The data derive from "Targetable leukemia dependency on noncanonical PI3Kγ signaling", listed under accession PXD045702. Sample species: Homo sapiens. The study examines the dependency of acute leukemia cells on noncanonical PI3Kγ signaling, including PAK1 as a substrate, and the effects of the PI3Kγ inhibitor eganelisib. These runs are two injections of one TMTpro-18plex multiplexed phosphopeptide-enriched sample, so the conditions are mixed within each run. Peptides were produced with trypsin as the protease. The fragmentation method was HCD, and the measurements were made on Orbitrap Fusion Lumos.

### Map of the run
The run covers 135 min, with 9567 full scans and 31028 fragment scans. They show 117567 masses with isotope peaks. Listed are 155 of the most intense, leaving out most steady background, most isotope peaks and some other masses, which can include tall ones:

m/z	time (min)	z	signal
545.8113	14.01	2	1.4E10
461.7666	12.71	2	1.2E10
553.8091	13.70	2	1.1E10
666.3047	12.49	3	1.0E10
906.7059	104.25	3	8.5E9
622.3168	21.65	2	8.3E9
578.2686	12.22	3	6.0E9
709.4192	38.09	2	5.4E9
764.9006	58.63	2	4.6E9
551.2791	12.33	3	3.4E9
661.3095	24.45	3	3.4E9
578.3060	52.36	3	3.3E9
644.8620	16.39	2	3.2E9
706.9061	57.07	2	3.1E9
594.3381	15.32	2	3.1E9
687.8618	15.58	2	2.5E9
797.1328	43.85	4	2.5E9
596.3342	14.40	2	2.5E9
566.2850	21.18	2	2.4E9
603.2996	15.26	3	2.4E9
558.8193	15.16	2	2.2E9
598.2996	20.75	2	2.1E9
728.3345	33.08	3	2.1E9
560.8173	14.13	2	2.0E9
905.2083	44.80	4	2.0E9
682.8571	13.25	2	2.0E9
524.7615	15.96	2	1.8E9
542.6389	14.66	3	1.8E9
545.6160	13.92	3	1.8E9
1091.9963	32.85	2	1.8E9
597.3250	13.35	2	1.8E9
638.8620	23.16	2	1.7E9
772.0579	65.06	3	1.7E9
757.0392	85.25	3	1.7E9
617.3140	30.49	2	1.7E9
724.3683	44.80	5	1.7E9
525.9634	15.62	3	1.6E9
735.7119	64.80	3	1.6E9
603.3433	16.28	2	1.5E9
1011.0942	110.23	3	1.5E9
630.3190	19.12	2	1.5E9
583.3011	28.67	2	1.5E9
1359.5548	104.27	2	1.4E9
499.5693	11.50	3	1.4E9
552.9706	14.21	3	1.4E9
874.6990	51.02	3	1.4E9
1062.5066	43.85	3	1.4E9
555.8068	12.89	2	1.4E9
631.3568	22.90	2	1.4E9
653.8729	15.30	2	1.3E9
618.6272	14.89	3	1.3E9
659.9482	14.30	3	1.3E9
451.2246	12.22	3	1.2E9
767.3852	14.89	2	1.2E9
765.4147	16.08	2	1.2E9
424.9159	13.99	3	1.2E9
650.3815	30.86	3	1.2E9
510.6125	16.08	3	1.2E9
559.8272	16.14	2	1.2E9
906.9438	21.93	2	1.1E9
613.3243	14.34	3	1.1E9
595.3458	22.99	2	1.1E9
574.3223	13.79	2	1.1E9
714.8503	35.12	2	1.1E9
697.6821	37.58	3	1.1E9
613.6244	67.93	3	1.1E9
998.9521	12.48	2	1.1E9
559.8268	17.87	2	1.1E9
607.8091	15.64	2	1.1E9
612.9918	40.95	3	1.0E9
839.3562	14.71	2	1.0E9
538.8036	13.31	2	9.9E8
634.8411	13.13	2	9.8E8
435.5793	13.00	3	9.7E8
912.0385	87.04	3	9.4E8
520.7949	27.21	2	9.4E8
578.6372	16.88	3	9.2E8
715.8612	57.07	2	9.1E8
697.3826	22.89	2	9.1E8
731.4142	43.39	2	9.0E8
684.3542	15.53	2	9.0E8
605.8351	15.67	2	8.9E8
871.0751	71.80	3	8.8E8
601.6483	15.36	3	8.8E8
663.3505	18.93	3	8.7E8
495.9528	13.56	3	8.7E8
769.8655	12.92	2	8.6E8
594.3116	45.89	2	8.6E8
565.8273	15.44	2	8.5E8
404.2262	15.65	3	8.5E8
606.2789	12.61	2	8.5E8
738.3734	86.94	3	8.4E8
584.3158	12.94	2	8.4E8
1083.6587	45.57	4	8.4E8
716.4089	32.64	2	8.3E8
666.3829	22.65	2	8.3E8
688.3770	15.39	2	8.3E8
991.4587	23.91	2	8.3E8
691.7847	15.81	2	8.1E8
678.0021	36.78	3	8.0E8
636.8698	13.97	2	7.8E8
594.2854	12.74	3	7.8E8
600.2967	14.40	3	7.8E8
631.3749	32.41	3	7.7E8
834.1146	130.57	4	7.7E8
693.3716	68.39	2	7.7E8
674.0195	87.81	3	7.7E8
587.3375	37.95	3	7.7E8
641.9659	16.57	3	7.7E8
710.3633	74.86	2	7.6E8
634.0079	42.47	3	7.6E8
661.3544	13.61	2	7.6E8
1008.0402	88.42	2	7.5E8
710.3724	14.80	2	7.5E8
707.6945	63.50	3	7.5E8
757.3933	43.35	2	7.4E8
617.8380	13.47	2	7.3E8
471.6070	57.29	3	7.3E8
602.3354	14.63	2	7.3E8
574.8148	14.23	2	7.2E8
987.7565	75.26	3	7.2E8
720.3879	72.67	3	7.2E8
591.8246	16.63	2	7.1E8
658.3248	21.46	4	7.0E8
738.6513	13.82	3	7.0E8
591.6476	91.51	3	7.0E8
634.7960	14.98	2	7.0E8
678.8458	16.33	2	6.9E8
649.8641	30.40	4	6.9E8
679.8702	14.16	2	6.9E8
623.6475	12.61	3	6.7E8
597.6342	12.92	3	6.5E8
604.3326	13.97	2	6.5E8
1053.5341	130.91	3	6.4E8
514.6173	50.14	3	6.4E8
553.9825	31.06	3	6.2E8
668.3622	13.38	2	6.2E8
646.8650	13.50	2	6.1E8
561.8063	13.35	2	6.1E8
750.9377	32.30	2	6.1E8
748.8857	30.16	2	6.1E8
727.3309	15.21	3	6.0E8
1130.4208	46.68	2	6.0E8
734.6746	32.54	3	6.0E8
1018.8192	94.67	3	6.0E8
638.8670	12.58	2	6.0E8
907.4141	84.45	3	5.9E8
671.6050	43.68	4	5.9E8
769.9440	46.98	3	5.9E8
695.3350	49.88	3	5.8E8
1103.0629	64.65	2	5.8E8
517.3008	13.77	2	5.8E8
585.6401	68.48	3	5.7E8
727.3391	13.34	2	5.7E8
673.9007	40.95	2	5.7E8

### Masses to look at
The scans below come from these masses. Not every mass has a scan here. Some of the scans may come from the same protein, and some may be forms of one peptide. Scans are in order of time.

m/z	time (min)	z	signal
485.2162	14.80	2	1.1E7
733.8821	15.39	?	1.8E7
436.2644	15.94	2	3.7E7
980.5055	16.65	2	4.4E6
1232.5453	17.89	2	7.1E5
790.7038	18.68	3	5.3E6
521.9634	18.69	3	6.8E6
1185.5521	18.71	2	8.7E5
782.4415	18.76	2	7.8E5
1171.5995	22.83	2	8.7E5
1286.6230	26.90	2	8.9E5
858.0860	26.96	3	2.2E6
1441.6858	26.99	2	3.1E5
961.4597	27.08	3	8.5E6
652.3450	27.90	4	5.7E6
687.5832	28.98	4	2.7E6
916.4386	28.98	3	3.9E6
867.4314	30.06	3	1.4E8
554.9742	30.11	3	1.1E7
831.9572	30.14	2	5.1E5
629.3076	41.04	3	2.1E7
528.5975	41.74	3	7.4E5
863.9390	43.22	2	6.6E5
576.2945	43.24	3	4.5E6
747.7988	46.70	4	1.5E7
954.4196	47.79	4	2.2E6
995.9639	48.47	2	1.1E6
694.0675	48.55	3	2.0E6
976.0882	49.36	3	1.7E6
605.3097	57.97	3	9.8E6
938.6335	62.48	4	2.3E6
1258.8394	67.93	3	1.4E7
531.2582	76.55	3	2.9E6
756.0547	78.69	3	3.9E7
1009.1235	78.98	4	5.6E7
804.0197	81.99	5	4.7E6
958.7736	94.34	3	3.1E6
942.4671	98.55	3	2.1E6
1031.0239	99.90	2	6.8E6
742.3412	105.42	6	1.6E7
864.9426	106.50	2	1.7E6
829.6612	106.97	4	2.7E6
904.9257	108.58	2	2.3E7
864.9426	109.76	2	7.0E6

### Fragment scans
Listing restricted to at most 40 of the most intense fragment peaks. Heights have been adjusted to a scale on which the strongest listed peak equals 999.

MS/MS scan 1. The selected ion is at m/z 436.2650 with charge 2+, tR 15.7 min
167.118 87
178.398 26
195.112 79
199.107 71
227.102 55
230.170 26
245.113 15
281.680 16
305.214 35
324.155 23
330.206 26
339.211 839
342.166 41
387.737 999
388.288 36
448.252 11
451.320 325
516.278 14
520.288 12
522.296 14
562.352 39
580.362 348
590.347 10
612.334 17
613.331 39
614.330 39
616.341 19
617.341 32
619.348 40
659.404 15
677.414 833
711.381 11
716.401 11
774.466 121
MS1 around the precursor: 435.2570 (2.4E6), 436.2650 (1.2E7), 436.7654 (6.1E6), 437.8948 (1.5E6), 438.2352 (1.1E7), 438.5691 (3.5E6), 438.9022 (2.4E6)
Matched peaks: no ion series assigned
Possible sequences: none found

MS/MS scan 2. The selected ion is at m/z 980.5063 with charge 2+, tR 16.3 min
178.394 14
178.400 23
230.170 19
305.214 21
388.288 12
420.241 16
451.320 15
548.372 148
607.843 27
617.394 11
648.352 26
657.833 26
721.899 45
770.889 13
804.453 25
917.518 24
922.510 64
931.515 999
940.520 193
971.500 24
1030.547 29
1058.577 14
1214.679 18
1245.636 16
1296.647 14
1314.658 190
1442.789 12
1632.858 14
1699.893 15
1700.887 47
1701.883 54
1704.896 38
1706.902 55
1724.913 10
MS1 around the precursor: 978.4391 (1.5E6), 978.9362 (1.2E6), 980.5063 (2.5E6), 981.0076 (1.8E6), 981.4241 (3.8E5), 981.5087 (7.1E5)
Matched peaks:
305.214 tag ion
420.241 b1
451.320 y1
548.372 y2
607.843 y8-98(2+)
617.394 y3-98
648.352 b3
657.833 b9-98(2+)
721.899 y10-98(2+)
770.889 y10(2+)
804.453 b4
931.515 precursor-98(2+)
971.500 precursor-18(2+)
1030.547 b6
1058.577 y7-98
1214.679 y8-98
1245.636 b8
1314.658 b9-98
1442.789 y10-98
Possible sequences:
* [+304.2071]-DLDRPESQS[+79.9663]PK[+304.2071] (secure, 99%)
Protein: General transcription factor 3C polypeptide 2 (GTF3C2, Q8WUA4)

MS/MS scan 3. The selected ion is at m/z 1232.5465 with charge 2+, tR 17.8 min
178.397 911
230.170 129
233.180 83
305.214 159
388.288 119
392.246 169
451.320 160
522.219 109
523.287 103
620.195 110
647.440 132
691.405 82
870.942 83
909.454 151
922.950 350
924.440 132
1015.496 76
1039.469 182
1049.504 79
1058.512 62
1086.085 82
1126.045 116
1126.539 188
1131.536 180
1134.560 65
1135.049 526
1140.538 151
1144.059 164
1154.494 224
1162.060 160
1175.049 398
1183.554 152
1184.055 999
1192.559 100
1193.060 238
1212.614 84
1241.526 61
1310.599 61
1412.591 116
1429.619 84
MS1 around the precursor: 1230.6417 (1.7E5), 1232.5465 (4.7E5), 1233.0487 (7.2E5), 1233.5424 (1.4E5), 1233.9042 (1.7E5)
Matched peaks:
305.214 tag ion
392.246 b1
522.219 y5-98
523.287 b2
620.195 y5
691.405 int SGNK[+304.2071]
922.950 b12(2+)
924.440 b6
1039.469 b7
1049.504 b15-98(2+)
1154.494 b8
1183.554 precursor-98(2+)
1212.614 y9-98
1241.526 b9
1310.599 y9
1412.591 b11
Possible sequences:
* [+304.2071]-SMGSQEDDSGNK[+304.2071]PSS[+79.9663]YS (favoured, 65%)
* [+304.2071]-SMGSQEDDSGNK[+304.2071]PS[+79.9663]SYS (outside chance, 35%)
Too few site-determining ions to place the modification firmly.
Protein: COP9 signalosome complex subunit 3 (COPS3, Q9UNS2)

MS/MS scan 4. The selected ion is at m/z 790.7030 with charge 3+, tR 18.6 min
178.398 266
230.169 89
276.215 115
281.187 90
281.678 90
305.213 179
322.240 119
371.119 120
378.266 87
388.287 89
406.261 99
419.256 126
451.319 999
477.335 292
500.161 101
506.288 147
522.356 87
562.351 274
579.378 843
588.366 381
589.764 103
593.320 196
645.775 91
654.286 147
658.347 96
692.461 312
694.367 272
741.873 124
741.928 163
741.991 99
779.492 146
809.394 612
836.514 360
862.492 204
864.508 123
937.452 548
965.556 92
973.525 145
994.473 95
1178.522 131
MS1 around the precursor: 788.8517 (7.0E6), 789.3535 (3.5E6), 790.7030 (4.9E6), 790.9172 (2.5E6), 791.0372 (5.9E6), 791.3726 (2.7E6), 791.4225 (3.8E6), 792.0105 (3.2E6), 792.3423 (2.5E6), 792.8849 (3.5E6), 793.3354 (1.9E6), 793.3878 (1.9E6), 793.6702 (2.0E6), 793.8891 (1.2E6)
Matched peaks:
281.678 y2-17(2+)
305.213 tag ion
419.256 b1
451.319 y1
506.288 b2
562.351 y2-17
579.378 y2
593.320 b3
692.461 y3
694.367 b4
779.492 y4
809.394 b5
836.514 y5
937.452 b6
965.556 y6
994.473 b7
1178.522 b9-98
Possible sequences:
* [+304.2071]-NSSTDQGS[+79.9663]DEEGSLQK[+304.2071] (secure, 99%)
Protein: General transcription factor 3C polypeptide 1 (GTF3C1, Q12789)

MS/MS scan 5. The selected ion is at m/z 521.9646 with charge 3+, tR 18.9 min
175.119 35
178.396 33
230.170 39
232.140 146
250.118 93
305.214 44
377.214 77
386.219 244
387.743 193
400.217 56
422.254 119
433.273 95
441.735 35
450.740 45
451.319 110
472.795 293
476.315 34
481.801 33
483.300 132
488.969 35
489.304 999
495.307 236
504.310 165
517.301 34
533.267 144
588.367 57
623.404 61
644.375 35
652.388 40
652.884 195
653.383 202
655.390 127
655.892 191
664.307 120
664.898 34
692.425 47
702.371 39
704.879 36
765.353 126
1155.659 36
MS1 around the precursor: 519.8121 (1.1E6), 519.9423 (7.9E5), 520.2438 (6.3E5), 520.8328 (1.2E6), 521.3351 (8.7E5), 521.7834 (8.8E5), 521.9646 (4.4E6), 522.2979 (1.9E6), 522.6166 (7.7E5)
Matched peaks:
305.214 tag ion
387.743 b4(2+)
422.254 b5-98(2+)
451.319 y1
489.304 precursor-98(3+)
623.404 y3
692.425 y4-98
Possible sequences:
* [+304.2071]-VRVDS[+79.9663]TAK[+304.2071] (probable, 90%)
Protein: T-complex protein 1 subunit beta (CCT2, P78371)

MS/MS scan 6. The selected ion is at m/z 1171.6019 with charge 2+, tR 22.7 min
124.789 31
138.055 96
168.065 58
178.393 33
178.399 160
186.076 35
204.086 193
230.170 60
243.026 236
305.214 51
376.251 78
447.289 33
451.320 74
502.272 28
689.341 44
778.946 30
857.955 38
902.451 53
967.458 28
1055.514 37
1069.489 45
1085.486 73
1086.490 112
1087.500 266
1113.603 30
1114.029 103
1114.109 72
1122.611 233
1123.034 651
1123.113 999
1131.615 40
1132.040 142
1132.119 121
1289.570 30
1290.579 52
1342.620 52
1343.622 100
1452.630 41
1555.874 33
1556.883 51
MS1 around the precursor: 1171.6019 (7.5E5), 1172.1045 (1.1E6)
Matched peaks:
305.214 tag ion
376.251 b1
451.320 y1
689.341 b4-98
1122.611 precursor-98(2+)
1555.874 y8
1556.883 y8 iso1
Possible sequences:
* [+304.2071]-AES[+79.9663]DGEEK[+304.2071]EEVK[+304.2071] (probable, 90%)
Protein: Small subunit processome component 20 homolog (UTP20, O75691)

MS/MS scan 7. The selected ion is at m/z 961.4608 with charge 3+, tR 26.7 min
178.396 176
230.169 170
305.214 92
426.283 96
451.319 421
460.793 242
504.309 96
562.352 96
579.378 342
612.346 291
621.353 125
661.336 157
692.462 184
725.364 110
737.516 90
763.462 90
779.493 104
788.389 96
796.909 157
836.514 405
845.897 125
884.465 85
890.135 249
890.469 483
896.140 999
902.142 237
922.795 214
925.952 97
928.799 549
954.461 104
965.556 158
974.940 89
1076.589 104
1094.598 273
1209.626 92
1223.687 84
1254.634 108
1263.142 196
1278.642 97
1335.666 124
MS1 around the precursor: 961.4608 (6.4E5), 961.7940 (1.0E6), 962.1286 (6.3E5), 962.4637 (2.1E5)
Compared with scan 4, the neutral mass is about 512.27 Da heavier. Shared peaks include that scan's y1, y2, y3, y4, y5 and y6.
Matched peaks:
305.214 tag ion
426.283 b2(2+)
451.319 y1
460.793 b3-98(2+)
504.309 b4-98(2+)
562.352 y2-17
579.378 y2
612.346 b6-98(2+)
661.336 b6(2+)
692.462 y3
725.364 b7(2+)
737.516 b1
779.493 y4
788.389 b9-98(2+)
836.514 y5
845.897 b10-98(2+)
928.799 precursor-98(3+)
965.556 y6
974.940 b12-98(2+)
1076.589 y7-18
1094.598 y7
1209.626 y8
1223.687 b6-98
1278.642 y9-98
1335.666 y10-98
Possible sequences:
* [+304.2071]-K[+304.2071]NS[+79.9663]STDQGS[+79.9663]DEEGSLQK[+304.2071] (probable, 90%)
* [+304.2071]-K[+304.2071]NSS[+79.9663]TDQGS[+79.9663]DEEGSLQK[+304.2071] (outside chance, 5%)
Too few site-determining ions to place the modification firmly.
Protein: General transcription factor 3C polypeptide 1 (GTF3C1, Q12789)

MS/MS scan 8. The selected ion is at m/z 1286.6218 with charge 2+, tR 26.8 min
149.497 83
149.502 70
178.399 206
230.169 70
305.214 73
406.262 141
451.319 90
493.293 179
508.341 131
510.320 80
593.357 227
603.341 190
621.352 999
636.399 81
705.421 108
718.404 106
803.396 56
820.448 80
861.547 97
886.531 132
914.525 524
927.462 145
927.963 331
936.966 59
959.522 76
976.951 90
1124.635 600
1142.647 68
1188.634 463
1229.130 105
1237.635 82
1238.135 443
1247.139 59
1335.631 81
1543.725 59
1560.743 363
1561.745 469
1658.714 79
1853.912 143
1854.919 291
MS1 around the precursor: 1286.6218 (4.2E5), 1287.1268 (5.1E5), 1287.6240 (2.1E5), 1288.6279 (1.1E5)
Matched peaks:
305.214 tag ion
406.262 b1
451.319 y1
493.293 b2
508.341 y2
593.357 a3
603.341 b3-18
621.352 b3
636.399 y3
705.421 y4-98
718.404 b4
803.396 y4
820.448 y5-98
886.531 a6
914.525 b6
927.462 y15-98(2+)
1237.635 precursor-98(2+)
1335.631 y10-98
1560.743 y12-98
1561.745 y12-98 iso1
1658.714 y12
1853.912 y15-98
1854.919 y15-98 iso1
Possible sequences:
* [+304.2071]-TSQPPVPQGEAEEDS[+79.9663]QGK[+304.2071] (secure, 99%)
Protein: General transcription factor 3C polypeptide 1 (GTF3C1, Q12789)

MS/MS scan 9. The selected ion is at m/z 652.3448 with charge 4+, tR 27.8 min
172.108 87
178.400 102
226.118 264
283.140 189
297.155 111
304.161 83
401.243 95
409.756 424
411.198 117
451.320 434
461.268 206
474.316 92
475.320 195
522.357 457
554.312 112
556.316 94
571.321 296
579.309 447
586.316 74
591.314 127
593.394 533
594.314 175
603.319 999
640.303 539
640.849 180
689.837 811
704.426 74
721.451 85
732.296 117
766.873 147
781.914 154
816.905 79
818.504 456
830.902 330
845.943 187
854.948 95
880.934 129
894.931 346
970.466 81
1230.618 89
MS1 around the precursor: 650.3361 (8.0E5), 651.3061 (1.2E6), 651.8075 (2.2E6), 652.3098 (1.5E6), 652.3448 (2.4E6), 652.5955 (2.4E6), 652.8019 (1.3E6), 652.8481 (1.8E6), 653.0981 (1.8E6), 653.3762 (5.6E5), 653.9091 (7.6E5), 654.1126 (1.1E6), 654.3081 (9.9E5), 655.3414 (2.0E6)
Matched peaks:
226.118 int QP
283.140 int PGQ
297.155 int PQA
401.243 y5-17(2+)
409.756 y5(2+)
411.198 int PGQQ
451.320 y1
461.268 b2-98
522.357 y2
591.314 b9-98(2+)
593.394 y3
640.303 b9(2+)
640.849 b10-98(2+)
689.837 b10(2+)
704.426 y4-17
721.451 y4
766.873 b12(2+)
781.914 b13-98(2+)
818.504 y5
830.902 b13(2+)
845.943 b14-98(2+)
894.931 b14(2+)
970.466 b6
Possible sequences:
* [+304.2071]-SS[+79.9663]PSARPPDVPGQQPQAAK[+304.2071] (favoured, 70%)
* [+304.2071]-S[+79.9663]SPSARPPDVPGQQPQAAK[+304.2071] (outside chance, 25%)
Too few site-determining ions to place the modification firmly.
Protein: E3 ubiquitin-protein ligase ZFP91 (ZFP91, Q96JP5)

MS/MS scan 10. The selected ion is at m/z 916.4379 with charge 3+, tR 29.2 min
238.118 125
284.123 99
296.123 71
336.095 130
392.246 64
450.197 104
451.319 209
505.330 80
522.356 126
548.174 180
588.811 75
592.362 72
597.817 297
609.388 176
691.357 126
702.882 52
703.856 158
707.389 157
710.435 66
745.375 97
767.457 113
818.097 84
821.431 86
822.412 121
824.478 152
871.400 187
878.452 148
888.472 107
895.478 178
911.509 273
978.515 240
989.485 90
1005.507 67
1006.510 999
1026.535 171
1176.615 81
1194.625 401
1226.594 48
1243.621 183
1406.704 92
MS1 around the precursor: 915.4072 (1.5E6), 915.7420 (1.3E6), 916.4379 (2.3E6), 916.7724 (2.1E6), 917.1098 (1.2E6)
Matched peaks:
284.123 int DPA
336.095 int PGT[+79.9663]
392.246 b1
451.319 y1
505.330 b2
522.356 y2
548.174 int PGT[+79.9663]PD
588.811 y10-18(2+)
592.362 b3
597.817 y10(2+)
609.388 y3
703.856 y12(2+)
707.389 b4
710.435 y4
745.375 y13-98(2+)
767.457 y5
821.431 b5
822.412 y15-98(2+)
824.478 y6
871.400 y15(2+)
878.452 b6
911.509 y7
978.515 a7
989.485 b7-17
1006.510 b7
1026.535 y8
1176.615 y10-18
1194.625 y10
1243.621 b10-98
1406.704 y12
Possible sequences:
* [+304.2071]-SLSDNGQPGT[+79.9663]PDPADSGGTSAK[+304.2071] (secure, 99%)
Protein: Small subunit processome component 20 homolog (UTP20, O75691)

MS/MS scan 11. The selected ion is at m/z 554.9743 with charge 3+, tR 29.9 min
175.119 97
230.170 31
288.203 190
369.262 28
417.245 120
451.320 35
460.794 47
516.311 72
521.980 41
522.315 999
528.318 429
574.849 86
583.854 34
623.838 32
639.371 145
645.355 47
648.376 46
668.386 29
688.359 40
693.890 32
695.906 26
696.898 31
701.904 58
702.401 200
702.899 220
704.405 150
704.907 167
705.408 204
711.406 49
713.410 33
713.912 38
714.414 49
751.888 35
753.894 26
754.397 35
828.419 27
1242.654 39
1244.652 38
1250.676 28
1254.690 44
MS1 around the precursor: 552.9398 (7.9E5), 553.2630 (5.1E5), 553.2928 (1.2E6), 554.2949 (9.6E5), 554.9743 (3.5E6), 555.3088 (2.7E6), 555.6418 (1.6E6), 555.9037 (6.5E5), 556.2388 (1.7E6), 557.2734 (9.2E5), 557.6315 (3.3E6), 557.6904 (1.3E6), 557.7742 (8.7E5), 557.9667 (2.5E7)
Matched peaks:
175.119 y1
288.203 y2
369.262 b1(2+)
417.245 y3
460.794 b3-98(2+)
522.315 precursor-98(3+)
574.849 b5-98(2+)
623.838 b5(2+)
639.371 b6-98(2+)
645.355 y5
688.359 b6(2+)
695.906 b7-98(2+)
828.419 y7-98
Possible sequences:
* [+304.2071]-K[+304.2071]NS[+79.9663]LDELR (secure, 99%)
Protein: CD2-associated protein (CD2AP, Q9Y5K6)

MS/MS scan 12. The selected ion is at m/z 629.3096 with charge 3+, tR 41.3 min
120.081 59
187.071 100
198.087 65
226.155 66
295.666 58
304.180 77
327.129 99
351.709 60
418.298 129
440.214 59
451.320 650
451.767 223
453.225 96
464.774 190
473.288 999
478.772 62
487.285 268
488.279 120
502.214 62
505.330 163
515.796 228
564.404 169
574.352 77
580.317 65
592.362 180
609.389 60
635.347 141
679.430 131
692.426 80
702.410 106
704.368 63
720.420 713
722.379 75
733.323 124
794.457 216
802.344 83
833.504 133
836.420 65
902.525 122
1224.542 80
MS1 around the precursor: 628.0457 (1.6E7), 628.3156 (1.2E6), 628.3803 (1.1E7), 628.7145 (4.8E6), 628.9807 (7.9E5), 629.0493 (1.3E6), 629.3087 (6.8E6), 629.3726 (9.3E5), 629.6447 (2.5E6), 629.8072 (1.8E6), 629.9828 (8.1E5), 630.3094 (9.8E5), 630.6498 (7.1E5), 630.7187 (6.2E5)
Matched peaks:
120.081 imm(F)
451.320 y1
488.279 b2-98
564.404 y2
635.347 b3-98
679.430 y3
722.379 b4-98
733.323 b3
794.457 y4
802.344 b4-18
836.420 b5-98
1224.542 b9-98
Possible sequences:
* [+304.2071]-S[+79.9663]NFSNSADDIK[+304.2071] (secure, 99%)
Protein: Chromobox protein homolog 5 (CBX5, P45973)

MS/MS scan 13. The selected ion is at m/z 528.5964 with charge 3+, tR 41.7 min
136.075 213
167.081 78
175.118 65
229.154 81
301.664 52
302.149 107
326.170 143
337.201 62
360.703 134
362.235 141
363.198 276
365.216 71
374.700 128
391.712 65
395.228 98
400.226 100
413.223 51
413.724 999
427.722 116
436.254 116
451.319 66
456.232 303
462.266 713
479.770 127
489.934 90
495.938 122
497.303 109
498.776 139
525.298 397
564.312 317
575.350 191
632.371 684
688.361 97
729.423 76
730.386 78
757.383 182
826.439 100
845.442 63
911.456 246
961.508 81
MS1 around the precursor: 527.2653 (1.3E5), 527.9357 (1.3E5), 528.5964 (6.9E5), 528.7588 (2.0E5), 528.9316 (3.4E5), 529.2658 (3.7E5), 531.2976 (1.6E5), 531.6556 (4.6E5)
Matched peaks:
136.075 imm(Y)
175.118 y1
362.235 b1
363.198 y3
365.216 y7(2+)
462.266 y4
495.938 precursor-98(3+)
497.303 a2
525.298 b2
575.350 y5
632.371 y6
688.361 b3
729.423 y7
757.383 b4-98
911.456 b6-98
961.508 y9-98
Possible sequences:
* [+304.2071]-GYYS[+79.9663]PGIVSTR (secure, 99%)
Protein: General transcription factor 3C polypeptide 1 (GTF3C1, Q12789)

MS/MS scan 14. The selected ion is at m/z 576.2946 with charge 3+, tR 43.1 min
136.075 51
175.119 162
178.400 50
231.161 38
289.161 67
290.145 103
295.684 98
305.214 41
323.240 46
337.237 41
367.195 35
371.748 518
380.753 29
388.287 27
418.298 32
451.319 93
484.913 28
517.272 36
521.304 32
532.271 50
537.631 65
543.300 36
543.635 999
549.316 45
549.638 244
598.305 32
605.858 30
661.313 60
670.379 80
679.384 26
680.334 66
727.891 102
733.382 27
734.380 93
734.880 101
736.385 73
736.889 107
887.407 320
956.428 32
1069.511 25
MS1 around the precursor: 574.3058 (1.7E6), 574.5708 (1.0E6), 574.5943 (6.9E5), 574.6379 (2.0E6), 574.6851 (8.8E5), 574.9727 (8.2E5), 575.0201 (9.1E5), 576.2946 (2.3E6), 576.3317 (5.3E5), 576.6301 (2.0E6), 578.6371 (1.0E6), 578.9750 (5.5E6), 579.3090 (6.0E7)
Matched peaks:
175.119 y1
231.161 b1(2+)
290.145 y2
305.214 tag ion
337.237 b3(2+)
371.748 b4-98(2+)
532.271 y4
543.635 precursor-98(3+)
549.316 b7-98(2+)
598.305 b7(2+)
605.858 b8-98(2+)
661.313 y5
670.379 b9-98(2+)
727.891 b10-98(2+)
887.407 y7
956.428 y8-98
1069.511 y9-98
Possible sequences:
* [+304.2071]-RVLS[+79.9663]PEELEDR (secure, 99%)
Protein: Chromodomain-helicase-DNA-binding protein 1-like (CHD1L, Q86WJ1)

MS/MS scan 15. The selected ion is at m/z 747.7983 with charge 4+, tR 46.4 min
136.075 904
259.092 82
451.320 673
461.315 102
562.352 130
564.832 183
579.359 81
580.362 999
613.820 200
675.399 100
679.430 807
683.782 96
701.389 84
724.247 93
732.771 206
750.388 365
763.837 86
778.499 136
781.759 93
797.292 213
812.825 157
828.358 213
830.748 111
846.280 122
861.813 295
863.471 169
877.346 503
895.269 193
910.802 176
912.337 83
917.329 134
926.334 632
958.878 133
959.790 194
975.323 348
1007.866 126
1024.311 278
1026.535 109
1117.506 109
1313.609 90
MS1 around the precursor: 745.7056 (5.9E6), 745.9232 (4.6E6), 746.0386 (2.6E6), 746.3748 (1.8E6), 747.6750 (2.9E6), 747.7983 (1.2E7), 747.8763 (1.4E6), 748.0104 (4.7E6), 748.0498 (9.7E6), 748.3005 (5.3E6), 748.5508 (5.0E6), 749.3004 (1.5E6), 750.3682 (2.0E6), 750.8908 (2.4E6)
Matched peaks:
136.075 imm(Y)
259.092 int EE
451.320 y1
461.315 b1
562.352 y2-18
580.362 y2
679.430 y3
724.247 b9-98(2+)
778.499 y4
781.759 b10-98(2+)
830.748 b10(2+)
846.280 b11-98(2+)
895.269 b11(2+)
910.802 b12-98(2+)
959.790 b12(2+)
975.323 b13-98(2+)
1024.311 b13(2+)
Possible sequences:
* [+304.2071]-RT[+79.9663]ADS[+79.9663]S[+79.9663]S[+79.9663]SEDEEEYVVEK[+304.2071] (outside chance, 25%)
* [+304.2071]-RT[+79.9663]ADS[+79.9663]S[+79.9663]SS[+79.9663]EDEEEYVVEK[+304.2071] (outside chance, 25%)
* [+304.2071]-RT[+79.9663]ADS[+79.9663]SS[+79.9663]S[+79.9663]EDEEEYVVEK[+304.2071] (outside chance, 20%)
* [+304.2071]-RT[+79.9663]ADSS[+79.9663]S[+79.9663]S[+79.9663]EDEEEYVVEK[+304.2071] (outside chance, 20%)
Too few site-determining ions to place the modification firmly.
Protein: Chromobox protein homolog 5 (CBX5, P45973)

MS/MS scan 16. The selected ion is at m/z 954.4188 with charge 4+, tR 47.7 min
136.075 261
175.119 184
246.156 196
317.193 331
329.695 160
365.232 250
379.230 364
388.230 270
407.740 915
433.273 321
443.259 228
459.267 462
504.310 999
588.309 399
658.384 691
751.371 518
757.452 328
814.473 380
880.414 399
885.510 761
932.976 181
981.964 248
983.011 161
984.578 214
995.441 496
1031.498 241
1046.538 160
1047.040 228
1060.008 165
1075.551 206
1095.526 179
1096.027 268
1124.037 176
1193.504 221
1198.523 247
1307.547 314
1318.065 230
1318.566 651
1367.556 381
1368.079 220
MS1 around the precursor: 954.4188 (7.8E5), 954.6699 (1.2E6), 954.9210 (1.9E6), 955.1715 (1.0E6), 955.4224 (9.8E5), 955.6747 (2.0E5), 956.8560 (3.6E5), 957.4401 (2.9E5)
Matched peaks:
136.075 imm(Y)
175.119 y1
246.156 y2
317.193 y3
388.230 y4
433.273 b1
459.267 y5
504.310 b2
588.309 y6
658.384 b4
751.371 y7
757.452 b5
814.473 b6
880.414 y8
885.510 b7
932.976 b17-98(2+)
981.964 b17(2+)
984.578 b8
995.441 y9
1031.498 b18(2+)
1046.538 b20-98(2+)
1047.040 b20-98(2+) iso1
1060.008 b19(2+)
1095.526 b20(2+)
1096.027 b20(2+) iso1
1124.037 b21(2+)
1193.504 y11-98
1307.547 y12-98
Possible sequences:
* [+304.2071]-QAPGVGAVGGGS[+79.9663]PEREEVGAGYNS[+79.9663]EDEYEAAAAR (secure, 99%)
Protein: OTU domain-containing protein 5 (OTUD5, Q96G74)

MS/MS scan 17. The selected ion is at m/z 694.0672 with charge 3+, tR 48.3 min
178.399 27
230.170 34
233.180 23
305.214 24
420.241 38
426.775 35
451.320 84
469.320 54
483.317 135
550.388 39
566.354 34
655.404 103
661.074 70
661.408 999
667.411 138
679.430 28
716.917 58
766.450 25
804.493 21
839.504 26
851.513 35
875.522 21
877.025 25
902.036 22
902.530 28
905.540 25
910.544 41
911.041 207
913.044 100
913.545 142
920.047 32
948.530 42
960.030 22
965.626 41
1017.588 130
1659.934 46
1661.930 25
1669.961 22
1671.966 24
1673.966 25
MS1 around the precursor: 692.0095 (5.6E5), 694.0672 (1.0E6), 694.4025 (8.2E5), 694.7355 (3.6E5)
Matched peaks:
305.214 tag ion
420.241 b1
426.775 b2(2+)
451.320 y1
483.317 b3(2+)
550.388 y2
566.354 b5-98(2+)
661.408 precursor-98(3+)
679.430 y3
716.917 b8-98(2+)
766.450 b9-98(2+)
851.513 y5
965.626 b3
1017.588 y7-98
Possible sequences:
* [+304.2071]-DK[+304.2071]LPS[+79.9663]TAEVK[+304.2071] (secure, 99%)
Protein: Nuclear factor NF-kappa-B p100 subunit (NFKB2, Q00653)

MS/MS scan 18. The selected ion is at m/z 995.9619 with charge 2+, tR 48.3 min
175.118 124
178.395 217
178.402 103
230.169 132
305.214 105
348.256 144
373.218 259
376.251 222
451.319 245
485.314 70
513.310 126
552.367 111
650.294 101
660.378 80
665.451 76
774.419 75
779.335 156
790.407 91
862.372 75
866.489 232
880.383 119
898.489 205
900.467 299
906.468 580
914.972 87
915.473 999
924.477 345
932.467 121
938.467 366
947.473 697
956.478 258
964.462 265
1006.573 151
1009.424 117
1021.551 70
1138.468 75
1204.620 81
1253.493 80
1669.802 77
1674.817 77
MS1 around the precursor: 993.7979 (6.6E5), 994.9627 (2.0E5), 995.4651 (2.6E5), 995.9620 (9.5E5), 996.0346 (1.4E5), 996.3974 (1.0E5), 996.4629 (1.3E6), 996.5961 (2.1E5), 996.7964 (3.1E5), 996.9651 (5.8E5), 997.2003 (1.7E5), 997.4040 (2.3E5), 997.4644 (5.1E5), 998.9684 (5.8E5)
Matched peaks:
175.118 y1
305.214 tag ion
348.256 a1
373.218 y3
376.251 b1
485.314 a2
513.310 b2
660.378 b3
774.419 b4
Possible sequences:
* [+304.2071]-AHFNAM[+15.9949]FQPSS[+79.9663]PTR (favoured, 70%)
* [+304.2071]-AHFNAM[+15.9949]FQPS[+79.9663]SPTR (outside chance, 20%)
Too few site-determining ions to place the modification firmly.
Protein: General transcription factor 3C polypeptide 2 (GTF3C2, Q8WUA4)

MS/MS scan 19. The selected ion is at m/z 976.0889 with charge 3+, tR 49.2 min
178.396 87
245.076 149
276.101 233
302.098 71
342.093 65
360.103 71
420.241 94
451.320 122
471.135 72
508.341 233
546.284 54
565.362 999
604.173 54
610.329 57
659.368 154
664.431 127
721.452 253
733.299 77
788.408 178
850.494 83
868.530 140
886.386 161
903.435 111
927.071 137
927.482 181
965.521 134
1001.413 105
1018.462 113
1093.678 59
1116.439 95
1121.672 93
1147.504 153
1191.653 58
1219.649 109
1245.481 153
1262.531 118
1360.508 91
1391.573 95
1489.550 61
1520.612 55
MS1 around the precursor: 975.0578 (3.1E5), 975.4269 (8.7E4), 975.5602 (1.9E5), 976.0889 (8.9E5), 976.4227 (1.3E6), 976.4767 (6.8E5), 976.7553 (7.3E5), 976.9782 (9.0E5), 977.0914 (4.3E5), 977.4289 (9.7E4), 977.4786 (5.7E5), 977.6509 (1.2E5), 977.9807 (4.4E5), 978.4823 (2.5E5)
Matched peaks:
245.076 int ED
302.098 int DEG
342.093 int EDD-18
360.103 int EDD
420.241 b1
451.320 y1
508.341 y2
546.284 b3-98
565.362 y3
659.368 b4-98
664.431 y4
721.452 y5
788.408 b5-98
850.494 y6
886.386 b5
903.435 b6-98
965.521 y7
1001.413 b6
1018.462 b7-98
1116.439 b7
1147.504 b8-98
1245.481 b8
1262.531 b9-98
1360.508 b9
1391.573 b10-98
1489.550 b10
1520.612 b11-98
Possible sequences:
* [+304.2071]-DGS[+79.9663]LEDDEDEEDDLDEGVGGK[+304.2071] (secure, 99%)
Protein: General transcription factor 3C polypeptide 1 (GTF3C1, Q12789)

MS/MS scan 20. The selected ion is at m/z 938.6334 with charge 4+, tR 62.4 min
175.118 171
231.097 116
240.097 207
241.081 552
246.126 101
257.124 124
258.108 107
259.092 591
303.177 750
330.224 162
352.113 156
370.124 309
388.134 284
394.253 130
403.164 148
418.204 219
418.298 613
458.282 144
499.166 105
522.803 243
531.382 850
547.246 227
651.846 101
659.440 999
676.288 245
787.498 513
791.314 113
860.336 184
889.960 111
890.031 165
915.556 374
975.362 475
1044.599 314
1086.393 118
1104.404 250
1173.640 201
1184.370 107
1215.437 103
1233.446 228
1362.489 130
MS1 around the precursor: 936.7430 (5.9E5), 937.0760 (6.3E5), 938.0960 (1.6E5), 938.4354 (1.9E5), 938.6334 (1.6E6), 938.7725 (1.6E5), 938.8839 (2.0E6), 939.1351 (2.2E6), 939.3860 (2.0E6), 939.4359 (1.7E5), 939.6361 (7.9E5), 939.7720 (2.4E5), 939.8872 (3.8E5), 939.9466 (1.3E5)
Matched peaks:
175.118 y1
231.097 int EE-28
240.097 int QE-18
241.081 int EE-18
257.124 int QQ
258.108 int QE
259.092 int EE
303.177 y2
370.124 int EEE-18
388.134 int EEE
403.164 int C[+57.0215]LE
418.204 y3
418.298 b1
531.382 b2
547.246 y4
659.440 b3
676.288 y5
787.498 b4
791.314 y6
860.336 y7-98
915.556 b5
975.362 y8-98
1044.599 b6
1104.404 y9-98
1173.640 b7
1184.370 y9-18
1233.446 y10-98
1362.489 y11-98
Possible sequences:
* [+304.2071]-LLQQQEEEEAC[+57.0215]LEEEEEEEDS[+79.9663]DEEDQR (secure, 99%)
Protein: Coiled-coil domain-containing protein 97 (CCDC97, Q96F63)

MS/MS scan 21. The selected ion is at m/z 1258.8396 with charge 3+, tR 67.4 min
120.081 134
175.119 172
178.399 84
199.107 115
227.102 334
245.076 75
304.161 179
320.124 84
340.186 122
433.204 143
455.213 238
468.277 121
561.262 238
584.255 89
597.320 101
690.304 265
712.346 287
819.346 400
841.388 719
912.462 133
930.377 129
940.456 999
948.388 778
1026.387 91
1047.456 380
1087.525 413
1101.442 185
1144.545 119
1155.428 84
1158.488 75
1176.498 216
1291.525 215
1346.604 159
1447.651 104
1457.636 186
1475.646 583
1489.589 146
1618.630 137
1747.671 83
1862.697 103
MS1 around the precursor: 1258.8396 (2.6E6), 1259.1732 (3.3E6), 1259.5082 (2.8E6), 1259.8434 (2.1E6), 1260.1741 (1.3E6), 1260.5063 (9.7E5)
Matched peaks:
120.081 imm(F)
175.119 y1
199.107 int EP-28
227.102 int EP
245.076 int ED
304.161 y2
320.124 int FGD
340.186 int PEL
433.204 y3
455.213 int PELD
468.277 b1
561.262 y4
584.255 int PELDE
597.320 b2
690.304 y5
712.346 b3
819.346 y6
841.388 b4
912.462 a5
930.377 y7-18
940.456 b5
948.388 y7
1047.456 y8
1087.525 b6
1101.442 y18-98(2+)
1144.545 b7
1158.488 y9-18
1176.498 y9
1291.525 y10
1346.604 b9
1447.651 a10
1457.636 b10-18
1475.646 b10
1489.589 y12-98
1618.630 y13-98
1747.671 y14-98
1862.697 y15-98
Possible sequences:
* [+304.2071]-YEDEVFGDSEPELDEES[+79.9663]EDEVEEEQEER (secure, 99%)
Protein: Ras GTPase-activating protein-binding protein 2 (G3BP2, Q9UN86)

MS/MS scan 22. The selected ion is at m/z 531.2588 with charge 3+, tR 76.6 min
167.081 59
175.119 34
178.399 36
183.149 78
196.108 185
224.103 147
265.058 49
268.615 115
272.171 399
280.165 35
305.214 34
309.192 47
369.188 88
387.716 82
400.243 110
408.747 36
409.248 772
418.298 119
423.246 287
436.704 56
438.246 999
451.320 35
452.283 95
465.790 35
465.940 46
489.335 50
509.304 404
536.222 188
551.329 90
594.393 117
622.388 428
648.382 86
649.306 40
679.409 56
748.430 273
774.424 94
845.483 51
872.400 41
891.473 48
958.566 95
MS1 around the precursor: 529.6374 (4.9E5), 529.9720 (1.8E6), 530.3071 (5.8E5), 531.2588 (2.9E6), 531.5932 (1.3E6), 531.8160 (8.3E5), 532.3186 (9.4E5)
Matched peaks:
175.119 y1
265.058 int S[+79.9663]P
268.615 y4(2+)
272.171 y2
305.214 tag ion
436.704 y8-98(2+)
438.246 y4-98
452.283 b1
509.304 b2
536.222 y4
551.329 y5-98
594.393 a3
622.388 b3
648.382 y6-98
649.306 y5
679.409 b4
748.430 b5-98
845.483 b6-98
872.400 y8-98
958.566 b7-98
Possible sequences:
* [+304.2071]-FGLGS[+79.9663]PLPS[+79.9663]PR (secure, 99%)
Protein: Nuclear factor of activated T-cells, cytoplasmic 4 (NFATC4, Q14934)

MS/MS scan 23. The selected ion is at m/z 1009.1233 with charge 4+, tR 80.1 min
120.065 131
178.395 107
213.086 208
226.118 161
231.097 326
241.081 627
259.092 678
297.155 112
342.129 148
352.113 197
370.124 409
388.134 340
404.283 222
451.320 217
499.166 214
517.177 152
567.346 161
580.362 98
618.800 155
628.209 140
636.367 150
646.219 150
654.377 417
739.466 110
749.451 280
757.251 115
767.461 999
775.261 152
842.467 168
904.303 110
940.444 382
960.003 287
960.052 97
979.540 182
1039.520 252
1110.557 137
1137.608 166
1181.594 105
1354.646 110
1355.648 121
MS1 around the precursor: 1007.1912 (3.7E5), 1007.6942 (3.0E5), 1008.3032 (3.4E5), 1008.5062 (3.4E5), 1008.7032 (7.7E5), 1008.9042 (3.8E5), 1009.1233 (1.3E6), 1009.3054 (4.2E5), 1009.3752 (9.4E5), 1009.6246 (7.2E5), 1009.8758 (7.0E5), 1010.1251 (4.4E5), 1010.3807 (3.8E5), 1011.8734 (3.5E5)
Matched peaks:
120.065 y1
231.097 y2-18
370.124 int EEE-18
388.134 int EEE
404.283 b1
517.177 int EEEE
567.346 b2
636.367 b3-18
654.377 b3
739.466 a4
749.451 b4-18
767.461 b4
979.540 b6
1137.608 b8
Possible sequences:
* [+304.2071]-VYSLPDGTFS[+79.9663]S[+79.9663]DEDEEEEEEEEEEEEEEET at M+1 (uncertain, 50%)
Protein: Eukaryotic translation initiation factor 3 subunit D (EIF3D, O15371), if the peptide is right

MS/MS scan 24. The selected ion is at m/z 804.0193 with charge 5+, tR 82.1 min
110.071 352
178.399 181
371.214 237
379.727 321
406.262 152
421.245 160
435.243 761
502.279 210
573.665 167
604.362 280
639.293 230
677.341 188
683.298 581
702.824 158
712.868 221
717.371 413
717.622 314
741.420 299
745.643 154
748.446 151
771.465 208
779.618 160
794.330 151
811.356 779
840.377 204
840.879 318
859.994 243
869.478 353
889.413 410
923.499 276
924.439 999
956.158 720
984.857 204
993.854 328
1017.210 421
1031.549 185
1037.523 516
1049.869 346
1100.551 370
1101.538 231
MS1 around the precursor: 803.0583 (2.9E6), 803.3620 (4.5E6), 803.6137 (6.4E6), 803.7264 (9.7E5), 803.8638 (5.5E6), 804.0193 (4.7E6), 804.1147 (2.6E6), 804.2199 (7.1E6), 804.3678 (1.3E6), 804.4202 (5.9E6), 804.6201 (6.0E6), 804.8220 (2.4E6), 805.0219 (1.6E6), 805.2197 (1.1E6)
Matched peaks:
110.071 imm(H)
371.214 b4(2+)
406.262 b1
435.243 b5(2+)
604.362 b3
683.298 y5
741.420 b4
748.446 b8(2+)
794.330 y6-17
811.356 y6
859.994 b11-98(2+)
869.478 b5
924.439 y7
956.158 b21(3+)
993.854 b22(3+)
1031.549 b23(3+)
1037.523 y8
1049.869 y25(3+)
1100.551 y19(2+)
Possible sequences:
* [+304.2071]-TPTHQPPK[+304.2071]PGS[+79.9663]PGRPAC[+57.0215]PLSNLLLQSYEER (probable, 90%)
Protein: Coiled-coil domain-containing protein 97 (CCDC97, Q96F63)

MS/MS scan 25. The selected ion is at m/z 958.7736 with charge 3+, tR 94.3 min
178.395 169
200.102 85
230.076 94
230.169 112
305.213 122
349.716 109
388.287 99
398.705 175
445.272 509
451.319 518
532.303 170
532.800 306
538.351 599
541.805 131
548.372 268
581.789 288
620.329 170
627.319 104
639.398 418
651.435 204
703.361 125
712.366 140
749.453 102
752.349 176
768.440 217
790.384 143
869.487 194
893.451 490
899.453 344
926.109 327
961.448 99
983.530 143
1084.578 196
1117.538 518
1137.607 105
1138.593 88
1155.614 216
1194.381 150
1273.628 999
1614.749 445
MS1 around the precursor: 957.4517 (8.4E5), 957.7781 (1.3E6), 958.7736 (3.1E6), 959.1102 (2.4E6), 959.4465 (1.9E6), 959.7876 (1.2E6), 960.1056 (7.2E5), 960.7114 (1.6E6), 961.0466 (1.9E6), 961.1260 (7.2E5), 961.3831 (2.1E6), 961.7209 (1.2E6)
Matched peaks:
305.213 tag ion
349.716 b4-98(2+)
398.705 b4(2+)
445.272 b2-98
581.789 b7-98(2+)
627.319 y7
752.349 b10-98(2+)
790.384 y8
893.451 b5
926.109 precursor-98(3+)
1117.538 y20-98(2+)
1273.628 y12
1614.749 y15
Possible sequences:
* [+304.2071]-AS[+79.9663]PRPWT[+79.9663]PEDPWSLYGPSPGGR (probable, 90%)
Protein: Nuclear factor of activated T-cells, cytoplasmic 4 (NFATC4, Q14934)

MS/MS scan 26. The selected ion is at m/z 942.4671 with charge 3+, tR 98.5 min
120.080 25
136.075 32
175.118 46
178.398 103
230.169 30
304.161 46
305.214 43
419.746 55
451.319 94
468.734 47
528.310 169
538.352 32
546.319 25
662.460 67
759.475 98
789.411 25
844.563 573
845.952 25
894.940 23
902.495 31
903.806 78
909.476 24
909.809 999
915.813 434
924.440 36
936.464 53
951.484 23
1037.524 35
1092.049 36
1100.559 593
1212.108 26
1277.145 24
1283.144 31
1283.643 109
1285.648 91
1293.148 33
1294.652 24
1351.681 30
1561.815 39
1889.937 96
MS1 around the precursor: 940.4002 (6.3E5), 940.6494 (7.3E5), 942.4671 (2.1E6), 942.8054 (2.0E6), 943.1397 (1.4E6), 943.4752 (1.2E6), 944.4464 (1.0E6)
Compared with scan 24, the neutral mass is about 1190.68 Da lighter. Shared peaks include that scan's y7, y8 and y19(2+).
Matched peaks:
136.075 imm(Y)
175.118 y1
304.161 y2
305.214 tag ion
419.746 b6-98(2+)
468.734 b6(2+)
528.310 b3-98
789.411 b13-98(2+)
845.952 b14-98(2+)
894.940 b14(2+)
902.495 b15-98(2+)
909.809 precursor-98(3+)
924.440 y7
936.464 b6
951.484 b15(2+)
1037.524 y8
1092.049 y19-17(2+)
1100.559 y19(2+)
1277.145 b21-98(2+)
1351.681 y11
1561.815 y13
1889.937 y16
Possible sequences:
* [+304.2071]-PGS[+79.9663]PGRPAC[+57.0215]PLSNLLLQSYEER (probable, 90%)
Protein: Coiled-coil domain-containing protein 97 (CCDC97, Q96F63)

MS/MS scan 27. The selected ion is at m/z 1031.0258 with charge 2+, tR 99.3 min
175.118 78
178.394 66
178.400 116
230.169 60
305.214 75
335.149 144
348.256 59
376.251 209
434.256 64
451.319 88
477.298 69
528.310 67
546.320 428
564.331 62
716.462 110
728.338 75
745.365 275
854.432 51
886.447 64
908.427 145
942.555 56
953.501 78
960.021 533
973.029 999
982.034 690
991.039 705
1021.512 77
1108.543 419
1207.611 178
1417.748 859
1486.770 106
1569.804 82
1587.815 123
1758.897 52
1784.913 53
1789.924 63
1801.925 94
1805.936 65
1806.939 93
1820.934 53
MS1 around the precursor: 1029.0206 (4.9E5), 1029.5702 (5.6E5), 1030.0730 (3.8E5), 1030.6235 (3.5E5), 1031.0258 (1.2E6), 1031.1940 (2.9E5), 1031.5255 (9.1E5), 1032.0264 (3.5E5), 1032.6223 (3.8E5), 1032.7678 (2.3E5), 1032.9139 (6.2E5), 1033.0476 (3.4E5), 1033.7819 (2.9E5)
Matched peaks:
175.118 y1
305.214 tag ion
335.149 y2
348.256 a1
376.251 b1
477.298 b2
546.320 b3-98
728.338 y6-17
745.365 y6
854.432 b5
908.427 y7
942.555 b7-98
953.501 b6
982.034 precursor-98(2+)
1021.512 y8
1108.543 y9
1207.611 y10
1417.748 y12
1486.770 y13-98
1587.815 y14-98
Possible sequences:
* [+304.2071]-ATS[+79.9663]PLVSLYPALEC[+57.0215]R (secure, 99%)
Protein: OTU domain-containing protein 5 (OTUD5, Q96G74)

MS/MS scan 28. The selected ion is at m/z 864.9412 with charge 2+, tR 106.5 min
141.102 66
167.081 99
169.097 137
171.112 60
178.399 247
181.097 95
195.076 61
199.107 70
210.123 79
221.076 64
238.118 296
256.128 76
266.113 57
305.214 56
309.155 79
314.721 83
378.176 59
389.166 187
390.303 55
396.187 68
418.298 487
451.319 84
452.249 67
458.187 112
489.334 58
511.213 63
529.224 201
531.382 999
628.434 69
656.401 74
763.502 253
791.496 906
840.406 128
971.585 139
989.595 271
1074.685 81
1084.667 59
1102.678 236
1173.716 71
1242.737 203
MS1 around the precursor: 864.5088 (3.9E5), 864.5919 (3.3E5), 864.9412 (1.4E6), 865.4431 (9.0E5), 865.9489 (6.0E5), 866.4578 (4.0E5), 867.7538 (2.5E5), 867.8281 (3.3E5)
Matched peaks:
141.102 int PA-28
169.097 int PA
171.112 int PT-28
181.097 int PT-18
199.107 int PT
221.076 y2
238.118 int PAS-18
256.128 int PAS
305.214 tag ion
389.166 y4
390.303 a1
418.298 b1
458.187 y5-98
529.224 y6-98
531.382 b2
628.434 b3
763.502 a4
791.496 b4
840.406 y9-98
971.585 b6-18
989.595 b6
1074.685 a7
1084.667 b7-18
1102.678 b7
1173.716 b8
1242.737 b9-98
Possible sequences:
* [+304.2071]-LLPYPTLAS[+79.9663]PASD (secure, 99%)
Protein: TCF3 fusion partner (TFPT, P0C1Z6)

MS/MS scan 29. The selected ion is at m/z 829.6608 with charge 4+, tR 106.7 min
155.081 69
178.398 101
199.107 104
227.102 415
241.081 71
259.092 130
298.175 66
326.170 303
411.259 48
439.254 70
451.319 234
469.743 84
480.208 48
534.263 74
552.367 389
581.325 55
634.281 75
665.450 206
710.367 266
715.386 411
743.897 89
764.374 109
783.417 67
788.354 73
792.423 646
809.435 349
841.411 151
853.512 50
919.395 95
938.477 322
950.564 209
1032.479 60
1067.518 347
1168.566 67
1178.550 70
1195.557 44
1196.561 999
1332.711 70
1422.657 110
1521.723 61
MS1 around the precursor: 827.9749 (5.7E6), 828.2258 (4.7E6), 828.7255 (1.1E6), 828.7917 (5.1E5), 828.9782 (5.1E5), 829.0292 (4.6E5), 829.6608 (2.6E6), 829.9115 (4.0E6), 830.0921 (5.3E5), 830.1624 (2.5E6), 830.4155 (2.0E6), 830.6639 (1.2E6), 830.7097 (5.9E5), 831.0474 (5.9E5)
Matched peaks:
155.081 int PG
199.107 int EP-28
227.102 int EP
241.081 int EE-18
259.092 int EE
326.170 int PEV
439.254 int PEVI
451.319 y1
552.367 y2
581.325 b2
665.450 y3
710.367 b3
715.386 y11-98(2+)
743.897 y12-98(2+)
764.374 y11(2+)
792.423 y13-98(2+)
809.435 b4
841.411 y13(2+)
853.512 y5
938.477 b5
950.564 y6
1067.518 b6
1168.566 a7
1178.550 b7-18
1196.561 b7
1332.711 y10-98
1422.657 b9
1521.723 b10
Possible sequences:
* [+304.2071]-FEEVEEEPEVIPGPPSES[+79.9663]PGMLTK[+304.2071] (favoured, 80%)
* [+304.2071]-FEEVEEEPEVIPGPPS[+79.9663]ESPGMLTK[+304.2071] (outside chance, 20%)
Too few site-determining ions to place the modification firmly.
Protein: U4/U6 small nuclear ribonucleoprotein Prp3 (PRPF3, O43395)

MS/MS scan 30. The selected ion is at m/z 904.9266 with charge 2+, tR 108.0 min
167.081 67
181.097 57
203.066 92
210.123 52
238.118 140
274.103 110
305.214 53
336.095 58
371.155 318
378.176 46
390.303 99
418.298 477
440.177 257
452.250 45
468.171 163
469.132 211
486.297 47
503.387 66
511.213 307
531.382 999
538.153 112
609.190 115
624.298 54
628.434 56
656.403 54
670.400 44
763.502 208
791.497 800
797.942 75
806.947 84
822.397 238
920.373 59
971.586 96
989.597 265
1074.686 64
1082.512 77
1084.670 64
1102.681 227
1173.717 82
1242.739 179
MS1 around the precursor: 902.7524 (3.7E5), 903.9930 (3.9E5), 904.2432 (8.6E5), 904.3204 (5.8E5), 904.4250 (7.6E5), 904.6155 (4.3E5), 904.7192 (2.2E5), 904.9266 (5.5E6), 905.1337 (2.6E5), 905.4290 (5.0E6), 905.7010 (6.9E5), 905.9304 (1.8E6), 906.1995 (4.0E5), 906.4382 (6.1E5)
Compared with scan 28, this peptide measures about 79.97 Da heavier. Shared peaks include scan 28's b1, b2, b3, b4, b6, b7 and b8. Shifted by that mass: that scan's y4 to 469.132.
Matched peaks:
203.066 y2-98
274.103 y3-98
305.214 tag ion
336.095 int AS[+79.9663]P
371.155 y4-98
390.303 a1
418.298 b1
469.132 y4
503.387 a2
531.382 b2
538.153 y5-98
609.190 y6-98
628.434 b3
763.502 a4
791.497 b4
920.373 y9-98
971.586 b6-18
989.597 b6
1074.686 a7
1084.670 b7-18
1102.681 b7
1173.717 b8
1242.739 b9-98
Possible sequences:
* [+304.2071]-LLPYPTLAS[+79.9663]PAS[+79.9663]D (secure, 99%)
Protein: TCF3 fusion partner (TFPT, P0C1Z6)

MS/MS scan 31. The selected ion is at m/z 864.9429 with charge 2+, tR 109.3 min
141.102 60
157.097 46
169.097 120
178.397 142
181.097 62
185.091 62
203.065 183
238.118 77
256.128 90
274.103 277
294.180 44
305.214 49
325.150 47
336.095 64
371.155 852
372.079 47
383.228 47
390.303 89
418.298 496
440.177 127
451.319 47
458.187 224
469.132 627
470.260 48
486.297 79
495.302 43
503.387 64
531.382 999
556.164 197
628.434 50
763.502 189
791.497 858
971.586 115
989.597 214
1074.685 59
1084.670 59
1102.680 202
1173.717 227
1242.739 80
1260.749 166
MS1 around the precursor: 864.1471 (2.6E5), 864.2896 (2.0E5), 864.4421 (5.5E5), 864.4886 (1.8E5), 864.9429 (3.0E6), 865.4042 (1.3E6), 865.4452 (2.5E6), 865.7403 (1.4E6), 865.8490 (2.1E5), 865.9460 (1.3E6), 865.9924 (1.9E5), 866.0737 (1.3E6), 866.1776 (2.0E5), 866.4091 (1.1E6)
The same precursor as scan 28, but 3 min later. A modification may sit on another residue here, which would move the fragments between the two sites. Shared peaks include scan 28's b1, b2, b3, b4, b6, b7 and b8.
Matched peaks:
141.102 int PA-28
157.097 int SP-28
169.097 int PA
185.091 int SP
203.065 y2-98
238.118 int ASP-18
256.128 int ASP
274.103 y3-98
305.214 tag ion
336.095 int PAS[+79.9663]
371.155 y4-98
372.079 y3
383.228 int PTLA
390.303 a1
418.298 b1
458.187 y5-98
469.132 y4
470.260 int PTLAS
503.387 a2
531.382 b2
556.164 y5
628.434 b3
763.502 a4
791.497 b4
971.586 b6-18
989.597 b6
1074.685 a7
1084.670 b7-18
1102.680 b7
1173.717 b8
1242.739 b9-18
1260.749 b9
Possible sequences:
* [+304.2071]-LLPYPTLASPAS[+79.9663]D (secure, 99%)
Protein: TCF3 fusion partner (TFPT, P0C1Z6)

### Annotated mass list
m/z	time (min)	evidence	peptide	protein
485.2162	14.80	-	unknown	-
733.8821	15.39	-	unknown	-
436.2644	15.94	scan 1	unknown	-
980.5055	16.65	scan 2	[+304.2071]-DLDRPESQS[+79.9663]PK[+304.2071]	GTF3C2
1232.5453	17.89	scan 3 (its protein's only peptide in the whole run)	[+304.2071]-SMGSQEDDSGNK[+304.2071]PSS[+79.9663]YS (site uncertain)	COPS3 (rests on one peptide)
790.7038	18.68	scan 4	[+304.2071]-NSSTDQGS[+79.9663]DEEGSLQK[+304.2071]	GTF3C1
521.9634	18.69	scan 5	[+304.2071]-VRVDS[+79.9663]TAK[+304.2071]	CCT2
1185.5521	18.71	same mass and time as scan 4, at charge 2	[+304.2071]-NSSTDQGS[+79.9663]DEEGSLQK[+304.2071]	GTF3C1
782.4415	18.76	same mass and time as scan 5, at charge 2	[+304.2071]-VRVDS[+79.9663]TAK[+304.2071]	CCT2
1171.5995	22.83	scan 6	[+304.2071]-AES[+79.9663]DGEEK[+304.2071]EEVK[+304.2071]	UTP20
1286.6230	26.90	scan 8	[+304.2071]-TSQPPVPQGEAEEDS[+79.9663]QGK[+304.2071]	GTF3C1
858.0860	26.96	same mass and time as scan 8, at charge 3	[+304.2071]-TSQPPVPQGEAEEDS[+79.9663]QGK[+304.2071]	GTF3C1
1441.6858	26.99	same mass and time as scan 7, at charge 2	[+304.2071]-K[+304.2071]NS[+79.9663]STDQGS[+79.9663]DEEGSLQK[+304.2071] (site uncertain)	GTF3C1
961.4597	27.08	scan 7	[+304.2071]-K[+304.2071]NS[+79.9663]STDQGS[+79.9663]DEEGSLQK[+304.2071] (site uncertain)	GTF3C1
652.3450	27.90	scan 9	[+304.2071]-SS[+79.9663]PSARPPDVPGQQPQAAK[+304.2071] (site uncertain)	ZFP91
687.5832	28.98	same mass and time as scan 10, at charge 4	[+304.2071]-SLSDNGQPGT[+79.9663]PDPADSGGTSAK[+304.2071]	UTP20
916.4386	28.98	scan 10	[+304.2071]-SLSDNGQPGT[+79.9663]PDPADSGGTSAK[+304.2071]	UTP20
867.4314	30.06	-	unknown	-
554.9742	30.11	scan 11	[+304.2071]-K[+304.2071]NS[+79.9663]LDELR	CD2AP
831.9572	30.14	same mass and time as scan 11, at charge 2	[+304.2071]-K[+304.2071]NS[+79.9663]LDELR	CD2AP
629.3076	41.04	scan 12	[+304.2071]-S[+79.9663]NFSNSADDIK[+304.2071]	CBX5
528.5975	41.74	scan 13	[+304.2071]-GYYS[+79.9663]PGIVSTR	GTF3C1
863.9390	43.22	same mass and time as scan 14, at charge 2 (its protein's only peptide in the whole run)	[+304.2071]-RVLS[+79.9663]PEELEDR	CHD1L (rests on one peptide)
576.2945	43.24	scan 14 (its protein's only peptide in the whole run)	[+304.2071]-RVLS[+79.9663]PEELEDR	CHD1L (rests on one peptide)
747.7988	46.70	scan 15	[+304.2071]-RT[+79.9663]ADS[+79.9663]S[+79.9663]S[+79.9663]SEDEEEYVVEK[+304.2071] (site uncertain)	CBX5
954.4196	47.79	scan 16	[+304.2071]-QAPGVGAVGGGS[+79.9663]PEREEVGAGYNS[+79.9663]EDEYEAAAAR	OTUD5
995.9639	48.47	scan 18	[+304.2071]-AHFNAM[+15.9949]FQPSS[+79.9663]PTR (site uncertain)	GTF3C2
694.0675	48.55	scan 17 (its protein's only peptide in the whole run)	[+304.2071]-DK[+304.2071]LPS[+79.9663]TAEVK[+304.2071]	NFKB2 (rests on one peptide)
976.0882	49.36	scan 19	[+304.2071]-DGS[+79.9663]LEDDEDEEDDLDEGVGGK[+304.2071]	GTF3C1
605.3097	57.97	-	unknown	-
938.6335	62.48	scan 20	[+304.2071]-LLQQQEEEEAC[+57.0215]LEEEEEEEDS[+79.9663]DEEDQR	CCDC97
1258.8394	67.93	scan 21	[+304.2071]-YEDEVFGDSEPELDEES[+79.9663]EDEVEEEQEER	G3BP2
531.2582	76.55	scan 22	[+304.2071]-FGLGS[+79.9663]PLPS[+79.9663]PR	NFATC4
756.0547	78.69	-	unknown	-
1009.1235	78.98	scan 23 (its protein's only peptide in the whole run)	[+304.2071]-VYSLPDGTFS[+79.9663]S[+79.9663]DEDEEEEEEEEEEEEEEET at M+1 (only a guess)	EIF3D, if the peptide is right (rests on one peptide)
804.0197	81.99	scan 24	[+304.2071]-TPTHQPPK[+304.2071]PGS[+79.9663]PGRPAC[+57.0215]PLSNLLLQSYEER	CCDC97
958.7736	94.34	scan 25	[+304.2071]-AS[+79.9663]PRPWT[+79.9663]PEDPWSLYGPSPGGR	NFATC4
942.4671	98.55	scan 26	[+304.2071]-PGS[+79.9663]PGRPAC[+57.0215]PLSNLLLQSYEER	CCDC97
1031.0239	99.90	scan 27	[+304.2071]-ATS[+79.9663]PLVSLYPALEC[+57.0215]R	OTUD5
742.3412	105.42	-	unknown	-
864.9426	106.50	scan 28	[+304.2071]-LLPYPTLAS[+79.9663]PASD	TFPT
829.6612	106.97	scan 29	[+304.2071]-FEEVEEEPEVIPGPPSES[+79.9663]PGMLTK[+304.2071] (site uncertain)	PRPF3
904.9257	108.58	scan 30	[+304.2071]-LLPYPTLAS[+79.9663]PAS[+79.9663]D	TFPT
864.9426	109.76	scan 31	[+304.2071]-LLPYPTLASPAS[+79.9663]D	TFPT

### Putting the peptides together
- Scans 2 and 18: 2 peptides of General transcription factor 3C polypeptide 2 (GTF3C2, Q8WUA4). These scans cover residues 159-169 and 883-896 of its 911 residues.
- Scans 4, 7, 8, 13 and 19: 5 peptides of General transcription factor 3C polypeptide 1 (GTF3C1, Q12789). These scans cover residues 725-742, 1060-1076, 1609-1629 and 1650-1660 of its 2109 residues.
- Scans 6 and 10: 2 peptides of Small subunit processome component 20 homolog (UTP20, O75691). These scans cover residues 1732-1753 and 2599-2610 of its 2785 residues.
- Scans 12 and 15: 2 peptides of Chromobox protein homolog 5 (CBX5, P45973). These scans cover residues 7-24 and 92-102 of its 191 residues.
- Scans 16 and 27: 2 peptides of OTU domain-containing protein 5 (OTUD5, Q96G74). These scans cover residues 154-187 and 506-520 of its 571 residues.
- Scans 20, 24 and 26: 3 peptides of Coiled-coil domain-containing protein 97 (CCDC97, Q96F63). These scans cover residues 202-231 and 237-263 of its 343 residues.
- Scans 22 and 25: 2 peptides of Nuclear factor of activated T-cells, cytoplasmic 4 (NFATC4, Q14934). These scans cover residues 209-241 of its 902 residues.